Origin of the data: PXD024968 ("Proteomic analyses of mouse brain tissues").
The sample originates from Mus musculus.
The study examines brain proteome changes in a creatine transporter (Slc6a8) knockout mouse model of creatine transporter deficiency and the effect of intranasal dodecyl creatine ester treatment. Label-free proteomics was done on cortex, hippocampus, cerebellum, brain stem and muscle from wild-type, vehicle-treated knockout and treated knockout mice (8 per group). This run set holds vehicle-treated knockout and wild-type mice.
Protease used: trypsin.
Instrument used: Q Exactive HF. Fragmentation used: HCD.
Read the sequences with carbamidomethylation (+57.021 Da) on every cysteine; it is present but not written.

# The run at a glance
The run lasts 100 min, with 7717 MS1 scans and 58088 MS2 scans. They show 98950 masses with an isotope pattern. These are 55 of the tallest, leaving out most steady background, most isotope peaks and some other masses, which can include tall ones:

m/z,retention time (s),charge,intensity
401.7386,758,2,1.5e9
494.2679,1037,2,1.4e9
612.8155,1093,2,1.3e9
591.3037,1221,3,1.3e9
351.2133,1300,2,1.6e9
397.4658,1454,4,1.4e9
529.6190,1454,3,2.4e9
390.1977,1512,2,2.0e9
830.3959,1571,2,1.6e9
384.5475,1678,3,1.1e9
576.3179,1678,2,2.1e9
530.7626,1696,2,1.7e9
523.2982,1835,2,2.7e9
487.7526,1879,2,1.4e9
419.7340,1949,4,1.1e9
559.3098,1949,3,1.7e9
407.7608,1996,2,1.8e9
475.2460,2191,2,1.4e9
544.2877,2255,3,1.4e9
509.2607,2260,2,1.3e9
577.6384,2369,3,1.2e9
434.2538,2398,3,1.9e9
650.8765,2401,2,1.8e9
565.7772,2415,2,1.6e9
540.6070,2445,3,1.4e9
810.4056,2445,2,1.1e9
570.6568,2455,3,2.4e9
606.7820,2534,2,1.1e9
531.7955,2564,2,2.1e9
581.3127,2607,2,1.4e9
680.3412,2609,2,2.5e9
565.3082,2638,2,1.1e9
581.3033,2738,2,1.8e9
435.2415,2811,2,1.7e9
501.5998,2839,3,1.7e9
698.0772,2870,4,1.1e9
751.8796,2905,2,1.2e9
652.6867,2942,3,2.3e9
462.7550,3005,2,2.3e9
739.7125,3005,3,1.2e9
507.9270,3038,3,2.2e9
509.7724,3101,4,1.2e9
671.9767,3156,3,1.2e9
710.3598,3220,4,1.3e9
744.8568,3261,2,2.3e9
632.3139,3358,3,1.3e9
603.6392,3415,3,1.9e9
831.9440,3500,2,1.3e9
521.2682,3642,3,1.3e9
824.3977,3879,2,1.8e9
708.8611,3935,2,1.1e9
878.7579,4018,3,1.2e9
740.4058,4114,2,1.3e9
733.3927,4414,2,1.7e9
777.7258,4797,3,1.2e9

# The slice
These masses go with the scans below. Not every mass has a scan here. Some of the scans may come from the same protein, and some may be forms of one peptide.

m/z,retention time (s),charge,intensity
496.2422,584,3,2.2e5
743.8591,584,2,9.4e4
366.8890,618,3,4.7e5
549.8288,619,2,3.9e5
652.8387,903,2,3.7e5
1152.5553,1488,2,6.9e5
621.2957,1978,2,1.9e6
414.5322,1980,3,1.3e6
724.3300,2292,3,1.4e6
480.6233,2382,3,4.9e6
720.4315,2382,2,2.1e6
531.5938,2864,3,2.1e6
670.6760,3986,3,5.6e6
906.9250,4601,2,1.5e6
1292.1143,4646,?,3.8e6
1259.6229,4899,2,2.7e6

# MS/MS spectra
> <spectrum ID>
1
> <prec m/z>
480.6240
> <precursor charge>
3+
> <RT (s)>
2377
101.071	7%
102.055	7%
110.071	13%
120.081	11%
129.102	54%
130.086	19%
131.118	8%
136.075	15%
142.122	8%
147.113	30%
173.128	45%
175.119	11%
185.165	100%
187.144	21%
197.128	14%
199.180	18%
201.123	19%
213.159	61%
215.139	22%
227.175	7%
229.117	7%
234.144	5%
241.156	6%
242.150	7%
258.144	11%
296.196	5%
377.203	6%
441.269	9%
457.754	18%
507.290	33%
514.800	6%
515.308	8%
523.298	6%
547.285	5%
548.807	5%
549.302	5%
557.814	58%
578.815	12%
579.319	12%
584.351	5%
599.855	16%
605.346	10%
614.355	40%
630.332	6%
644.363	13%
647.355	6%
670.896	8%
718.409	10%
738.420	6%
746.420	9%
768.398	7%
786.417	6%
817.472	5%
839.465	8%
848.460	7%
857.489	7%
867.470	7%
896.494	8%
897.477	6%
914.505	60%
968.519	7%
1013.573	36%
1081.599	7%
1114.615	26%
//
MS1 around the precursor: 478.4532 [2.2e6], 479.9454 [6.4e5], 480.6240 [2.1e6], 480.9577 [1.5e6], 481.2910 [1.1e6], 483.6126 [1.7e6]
Rank 1: VLITVGGRPGLTEK 0.99
Source protein: Kelch-like protein 31 (Klhl31, Q8BWA5)
Ions assigned:
102.055 immonium E
129.102 y1-H2O
130.086 y1-NH3
147.113 y1
173.128 int. TV-CO
185.165 a2
187.144 int. IT-CO
197.128 int. IT-H2O
199.180 int. LI-CO
201.123 int. TV
213.159 b2
215.139 int. IT
227.175 int. LI
258.144 y2-H2O
377.203 y3
457.754 y9^2
507.290 y10^2
548.807 y11-H2O^2
549.302 y11-NH3^2
557.814 y11^2
605.346 y12-H2O^2
614.355 y12^2
644.363 y6
670.896 y13^2
839.465 y8-H2O
857.489 y8
896.494 y9-H2O
897.477 y9-NH3
914.505 y9
1013.573 y10
1114.615 y11

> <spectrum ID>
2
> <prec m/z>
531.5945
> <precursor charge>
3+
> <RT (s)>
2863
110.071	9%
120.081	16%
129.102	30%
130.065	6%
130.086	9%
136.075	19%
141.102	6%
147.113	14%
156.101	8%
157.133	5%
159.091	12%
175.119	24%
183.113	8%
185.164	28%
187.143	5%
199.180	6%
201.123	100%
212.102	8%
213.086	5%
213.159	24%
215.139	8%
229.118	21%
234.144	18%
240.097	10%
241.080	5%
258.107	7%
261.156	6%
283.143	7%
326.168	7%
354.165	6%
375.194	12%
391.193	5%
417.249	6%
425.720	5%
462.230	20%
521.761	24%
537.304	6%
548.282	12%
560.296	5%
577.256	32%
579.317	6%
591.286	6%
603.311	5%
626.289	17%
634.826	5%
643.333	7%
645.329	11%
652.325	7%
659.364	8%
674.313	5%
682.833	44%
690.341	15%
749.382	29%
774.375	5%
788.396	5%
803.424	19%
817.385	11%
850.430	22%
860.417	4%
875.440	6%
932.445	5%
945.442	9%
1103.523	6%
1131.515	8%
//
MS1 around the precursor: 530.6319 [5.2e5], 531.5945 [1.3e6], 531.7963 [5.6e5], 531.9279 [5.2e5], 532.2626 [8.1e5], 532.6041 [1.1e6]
Rank 1: DILYRDPENGWSK 0.99
Source protein: Kelch-like protein 31 (Klhl31, Q8BWA5)
Ions assigned:
129.102 y1-H2O
130.086 y1-NH3
136.075 immonium Y
147.113 y1
159.091 immonium W
201.123 a2
229.118 b2
234.144 y2
548.282 int. LYRD
591.286 y5
626.289 y10^2
674.313 y11-NH3^2
682.833 y11^2
817.385 y7

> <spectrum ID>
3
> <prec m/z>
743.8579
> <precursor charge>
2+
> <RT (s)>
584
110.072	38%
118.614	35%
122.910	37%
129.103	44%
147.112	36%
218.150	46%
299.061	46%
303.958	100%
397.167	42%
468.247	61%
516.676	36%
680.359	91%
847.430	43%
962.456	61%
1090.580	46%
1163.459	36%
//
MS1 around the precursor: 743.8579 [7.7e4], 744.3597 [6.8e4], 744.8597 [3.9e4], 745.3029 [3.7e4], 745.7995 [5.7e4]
Rank 1: VCHKDHEISYAK 0.99
Source protein: E3 ubiquitin-protein ligase UBR4 (Ubr4, A2AN08)
Ions assigned:
110.072 immonium H
129.103 y1-H2O
147.112 y1
218.150 y2
397.167 b3
468.247 y4
847.430 y7
962.456 y8

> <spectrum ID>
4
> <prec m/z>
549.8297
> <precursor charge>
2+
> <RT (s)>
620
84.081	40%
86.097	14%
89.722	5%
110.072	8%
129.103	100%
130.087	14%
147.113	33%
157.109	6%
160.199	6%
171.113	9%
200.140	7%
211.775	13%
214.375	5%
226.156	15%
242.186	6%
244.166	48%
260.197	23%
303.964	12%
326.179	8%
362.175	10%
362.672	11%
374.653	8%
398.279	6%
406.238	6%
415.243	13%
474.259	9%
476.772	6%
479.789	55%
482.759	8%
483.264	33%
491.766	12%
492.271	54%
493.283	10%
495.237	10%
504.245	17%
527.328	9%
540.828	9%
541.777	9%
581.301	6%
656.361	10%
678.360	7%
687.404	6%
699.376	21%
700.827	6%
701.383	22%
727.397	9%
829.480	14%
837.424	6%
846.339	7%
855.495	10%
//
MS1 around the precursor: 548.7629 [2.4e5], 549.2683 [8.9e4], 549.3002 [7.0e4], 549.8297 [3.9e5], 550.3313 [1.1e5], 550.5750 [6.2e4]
Rank 1: LGVKEEAKPK 0.99
Source protein: Neurofilament heavy polypeptide (Nefh, P19246)
Ions assigned:
84.081 immonium K-NH3
86.097 immonium L/I
129.103 y1-H2O
130.087 y1-NH3
147.113 y1
171.113 b2
226.156 y2-H2O
242.186 a3
244.166 y2
398.279 b4
406.238 y7-H2O^2
415.243 y7^2
476.772 b9^2
493.283 y9^2
540.828 p-H2O^2
656.361 b6
701.383 y6
727.397 b7
829.480 y7
855.495 b8

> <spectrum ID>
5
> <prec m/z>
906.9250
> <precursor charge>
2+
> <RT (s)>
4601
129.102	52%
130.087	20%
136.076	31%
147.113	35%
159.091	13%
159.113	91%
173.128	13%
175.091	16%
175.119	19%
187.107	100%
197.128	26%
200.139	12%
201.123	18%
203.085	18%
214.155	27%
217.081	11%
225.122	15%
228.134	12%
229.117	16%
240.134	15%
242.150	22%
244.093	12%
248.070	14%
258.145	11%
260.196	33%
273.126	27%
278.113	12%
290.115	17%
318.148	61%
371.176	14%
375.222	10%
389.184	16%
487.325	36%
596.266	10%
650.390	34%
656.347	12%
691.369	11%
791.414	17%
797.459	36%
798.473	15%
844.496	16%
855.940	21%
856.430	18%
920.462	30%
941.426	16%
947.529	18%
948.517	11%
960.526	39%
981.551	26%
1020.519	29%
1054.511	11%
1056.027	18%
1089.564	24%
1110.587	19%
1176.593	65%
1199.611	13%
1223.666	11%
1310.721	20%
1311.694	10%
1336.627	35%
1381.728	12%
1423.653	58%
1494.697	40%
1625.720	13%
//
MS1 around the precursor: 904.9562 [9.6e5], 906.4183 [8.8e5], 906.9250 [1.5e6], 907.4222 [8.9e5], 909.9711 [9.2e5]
Rank 1: SVMASCSEYFYNILK selected as M+1 0.99
Source protein: Kelch-like protein 31 (Klhl31, Q8BWA5)
Ions assigned:
129.102 y1-H2O
130.087 y1-NH3
136.076 immonium Y
147.113 y1
159.113 a2
175.091 int. MA-CO
187.107 b2
200.139 int. NI-CO
203.085 int. MA
217.081 int. SE
228.134 int. NI
248.070 int. SC
260.196 y2
278.113 int. YN
290.115 int. MAS
318.148 b3
371.176 b4-H2O
389.184 b4
487.325 y4
650.390 y5
797.459 y6
960.526 y7
1089.564 y8
1176.593 y9
1336.627 y10
1423.653 y11
1494.697 y12
1625.720 y13

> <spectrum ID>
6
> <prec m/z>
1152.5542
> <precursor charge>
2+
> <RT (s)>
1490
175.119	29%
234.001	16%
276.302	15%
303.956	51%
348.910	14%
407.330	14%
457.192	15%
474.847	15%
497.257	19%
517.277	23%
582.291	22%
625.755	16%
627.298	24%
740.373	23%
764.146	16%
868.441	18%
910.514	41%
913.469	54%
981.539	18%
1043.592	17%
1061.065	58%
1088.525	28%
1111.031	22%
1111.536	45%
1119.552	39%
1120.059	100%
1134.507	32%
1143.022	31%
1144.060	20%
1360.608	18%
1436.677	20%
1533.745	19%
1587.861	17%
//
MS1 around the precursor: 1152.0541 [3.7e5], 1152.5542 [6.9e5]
Rank 1: no confident match

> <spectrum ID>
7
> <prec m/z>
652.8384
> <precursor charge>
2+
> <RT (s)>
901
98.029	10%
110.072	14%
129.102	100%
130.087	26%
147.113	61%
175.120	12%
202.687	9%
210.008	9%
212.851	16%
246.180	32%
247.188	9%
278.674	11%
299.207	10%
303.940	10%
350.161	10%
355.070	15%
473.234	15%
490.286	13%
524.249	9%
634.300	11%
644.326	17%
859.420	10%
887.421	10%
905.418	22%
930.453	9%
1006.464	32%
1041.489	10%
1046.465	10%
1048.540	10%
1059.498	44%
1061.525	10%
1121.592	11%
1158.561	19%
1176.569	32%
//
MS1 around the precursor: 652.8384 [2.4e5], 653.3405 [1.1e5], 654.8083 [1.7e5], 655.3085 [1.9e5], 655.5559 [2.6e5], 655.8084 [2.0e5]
Rank 1: KGITSENEAEVK 0.99
Source protein: Wolframin (Wfs1, P56695)
Ions assigned:
129.102 y1-H2O
130.087 y1-NH3
147.113 y1
246.180 y2
299.207 b3
644.326 p-NH3^2
859.420 b8
905.418 y8
930.453 b9
1006.464 y9
1041.489 b10-H2O
1059.498 b10
1158.561 b11
1176.569 y11

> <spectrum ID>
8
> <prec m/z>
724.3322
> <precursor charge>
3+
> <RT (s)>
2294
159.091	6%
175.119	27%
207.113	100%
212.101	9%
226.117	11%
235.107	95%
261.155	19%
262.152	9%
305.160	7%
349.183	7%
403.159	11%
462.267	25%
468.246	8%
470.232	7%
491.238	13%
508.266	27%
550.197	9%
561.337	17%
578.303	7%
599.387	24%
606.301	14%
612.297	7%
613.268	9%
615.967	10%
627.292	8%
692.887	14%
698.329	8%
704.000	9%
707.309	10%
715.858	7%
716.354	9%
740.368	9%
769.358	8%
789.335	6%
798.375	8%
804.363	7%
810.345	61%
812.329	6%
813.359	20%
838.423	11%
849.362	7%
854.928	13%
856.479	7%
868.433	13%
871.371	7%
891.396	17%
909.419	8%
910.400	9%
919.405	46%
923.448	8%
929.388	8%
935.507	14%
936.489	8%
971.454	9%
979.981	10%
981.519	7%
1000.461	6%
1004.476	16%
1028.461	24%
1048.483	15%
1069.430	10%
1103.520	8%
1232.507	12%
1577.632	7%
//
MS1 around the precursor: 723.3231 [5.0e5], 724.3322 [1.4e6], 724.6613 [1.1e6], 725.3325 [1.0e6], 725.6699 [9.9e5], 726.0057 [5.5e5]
Rank 1: SFVPDKGAHYCVPCYENK 0.90
Source protein: Four and a half LIM domains protein 3 (Fhl3, Q9R059)
Ions assigned:
207.113 a2
235.107 b2
261.155 y2
470.232 b9^2
550.197 int. PCYE
606.301 int. PDKGAH
613.268 y15^3
804.363 y13-H2O^2
810.345 y6
813.359 y13^2
891.396 b15^2
909.419 y7
910.400 y15-H2O^2
919.405 y15^2
1069.430 y8
1232.507 y9

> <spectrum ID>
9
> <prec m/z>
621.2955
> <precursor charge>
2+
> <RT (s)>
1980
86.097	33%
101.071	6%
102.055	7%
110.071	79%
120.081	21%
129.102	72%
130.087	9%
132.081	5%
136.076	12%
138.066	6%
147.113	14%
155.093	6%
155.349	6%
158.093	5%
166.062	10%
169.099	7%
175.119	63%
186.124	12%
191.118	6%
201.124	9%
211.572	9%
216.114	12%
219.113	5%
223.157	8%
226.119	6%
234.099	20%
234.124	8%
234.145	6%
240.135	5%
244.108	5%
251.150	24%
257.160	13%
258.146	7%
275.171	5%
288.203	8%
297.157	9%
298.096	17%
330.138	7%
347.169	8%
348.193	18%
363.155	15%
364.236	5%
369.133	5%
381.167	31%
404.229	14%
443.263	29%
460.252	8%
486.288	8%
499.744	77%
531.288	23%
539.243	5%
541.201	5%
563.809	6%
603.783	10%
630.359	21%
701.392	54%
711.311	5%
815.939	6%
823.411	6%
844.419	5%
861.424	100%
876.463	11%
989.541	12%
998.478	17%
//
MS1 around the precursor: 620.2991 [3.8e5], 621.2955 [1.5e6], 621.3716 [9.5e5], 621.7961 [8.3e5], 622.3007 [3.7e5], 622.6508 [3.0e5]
Rank 1: GWHCAVALGDR 0.99
Source protein: Kelch-like protein 31 (Klhl31, Q8BWA5)
Ions assigned:
86.097 immonium L/I
110.071 immonium H
158.093 y1-NH3
175.119 y1
216.114 a2
244.108 b2
298.096 int. HC
330.138 y3-NH3
347.169 y3
363.155 b3-H2O
369.133 int. HCA
381.167 b3
460.252 y4
499.744 y9^2
531.288 y5
541.201 b4
630.359 y6
701.392 y7
711.311 b6
861.424 y8
998.478 y9

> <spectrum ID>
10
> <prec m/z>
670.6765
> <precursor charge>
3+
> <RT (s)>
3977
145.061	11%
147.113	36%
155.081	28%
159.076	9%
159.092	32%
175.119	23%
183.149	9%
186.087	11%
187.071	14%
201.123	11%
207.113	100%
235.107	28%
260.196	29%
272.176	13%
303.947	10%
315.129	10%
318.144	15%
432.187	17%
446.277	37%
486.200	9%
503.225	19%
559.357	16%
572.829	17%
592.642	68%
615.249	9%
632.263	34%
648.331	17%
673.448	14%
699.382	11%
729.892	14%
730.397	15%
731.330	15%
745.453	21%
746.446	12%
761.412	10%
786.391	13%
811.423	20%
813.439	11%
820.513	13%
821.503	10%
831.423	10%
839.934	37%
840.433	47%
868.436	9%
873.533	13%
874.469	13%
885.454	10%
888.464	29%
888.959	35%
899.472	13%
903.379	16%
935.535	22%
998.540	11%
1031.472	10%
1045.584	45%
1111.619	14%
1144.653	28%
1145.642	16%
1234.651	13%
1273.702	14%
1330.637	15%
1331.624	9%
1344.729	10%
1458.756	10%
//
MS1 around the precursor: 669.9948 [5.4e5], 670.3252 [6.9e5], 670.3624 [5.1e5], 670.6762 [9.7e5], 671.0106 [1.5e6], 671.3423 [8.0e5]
Rank 1: YAPGYNAEVGDKWIWLK 0.99
Source protein: NADH dehydrogenase [ubiquinone] 1 alpha subcomplex subunit 10, mitochondrial (Ndufa10, Q99LC3)
Ions assigned:
147.113 y1
155.081 int. PG
159.092 immonium W
186.087 int. NA
207.113 a2
235.107 b2
260.196 y2
315.129 int. NAE
318.144 int. PGY
432.187 int. PGYN
446.277 y3
503.225 int. PGYNA
559.357 y4
572.829 y9^2
592.642 y15^3
632.263 int. PGYNAE
729.892 y12^2
730.397 y12^2 iso1
811.423 y13^2
831.423 y14-NH3^2
839.934 y14^2
840.433 y14^2 iso1
873.533 y6
888.464 y15^2
888.959 y15^2 iso1
1045.584 y8
1144.653 y9
1273.702 y10
1344.729 y11
1458.756 y12

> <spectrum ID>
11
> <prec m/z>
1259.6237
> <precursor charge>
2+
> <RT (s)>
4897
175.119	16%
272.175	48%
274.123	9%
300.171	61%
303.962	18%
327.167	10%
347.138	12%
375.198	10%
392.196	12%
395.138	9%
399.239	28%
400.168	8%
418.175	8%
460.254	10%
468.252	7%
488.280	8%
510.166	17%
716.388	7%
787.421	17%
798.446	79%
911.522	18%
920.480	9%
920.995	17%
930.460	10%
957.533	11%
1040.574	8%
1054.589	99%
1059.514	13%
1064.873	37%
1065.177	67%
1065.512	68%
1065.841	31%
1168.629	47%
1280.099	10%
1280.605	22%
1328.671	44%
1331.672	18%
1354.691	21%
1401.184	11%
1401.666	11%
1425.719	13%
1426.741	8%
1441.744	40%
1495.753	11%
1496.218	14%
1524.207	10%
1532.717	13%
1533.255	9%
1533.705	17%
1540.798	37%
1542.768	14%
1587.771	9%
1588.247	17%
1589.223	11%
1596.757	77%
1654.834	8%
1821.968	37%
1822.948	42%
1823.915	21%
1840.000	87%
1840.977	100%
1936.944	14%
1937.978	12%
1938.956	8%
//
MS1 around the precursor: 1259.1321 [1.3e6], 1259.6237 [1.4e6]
Rank 1: SVCAYDPALDAWQELPQLSTPR selected as M+1 0.90
Source protein: Kelch-like protein 31 (Klhl31, Q8BWA5)
Ions assigned:
175.119 y1
272.175 y2
347.138 b3
395.138 int. CAY
400.168 b4-H2O
418.175 b4
460.254 y4
510.166 int. CAYD
798.446 y7
911.522 y8
1040.574 y9
1168.629 y10
1354.691 y11
1540.798 y13
1821.968 y16
1936.944 y17

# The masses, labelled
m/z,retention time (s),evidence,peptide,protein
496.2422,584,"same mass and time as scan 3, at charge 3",VCHKDHEISYAK,Ubr4
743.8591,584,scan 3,VCHKDHEISYAK,Ubr4
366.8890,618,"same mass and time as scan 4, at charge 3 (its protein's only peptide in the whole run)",LGVKEEAKPK,Nefh (rests on one peptide)
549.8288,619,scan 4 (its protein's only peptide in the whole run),LGVKEEAKPK,Nefh (rests on one peptide)
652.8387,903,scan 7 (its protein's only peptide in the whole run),KGITSENEAEVK,Wfs1 (rests on one peptide)
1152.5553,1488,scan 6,unknown,-
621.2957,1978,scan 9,GWHCAVALGDR,Klhl31
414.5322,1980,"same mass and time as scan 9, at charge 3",GWHCAVALGDR,Klhl31
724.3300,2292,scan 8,SFVPDKGAHYCVPCYENK,Fhl3
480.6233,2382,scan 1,VLITVGGRPGLTEK,Klhl31
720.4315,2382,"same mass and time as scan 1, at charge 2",VLITVGGRPGLTEK,Klhl31
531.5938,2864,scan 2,DILYRDPENGWSK,Klhl31
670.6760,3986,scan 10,YAPGYNAEVGDKWIWLK,Ndufa10
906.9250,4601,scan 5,SVMASCSEYFYNILK selected as M+1,Klhl31
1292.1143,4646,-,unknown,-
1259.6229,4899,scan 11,SVCAYDPALDAWQELPQLSTPR selected as M+1,Klhl31

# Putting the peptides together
- Scans 1, 2, 5, 9 and 11: 5 peptides of Kelch-like protein 31 (Klhl31, Q8BWA5). These scans cover residues 89-103, 317-330, 335-347 and 482-514 of its 634 residues.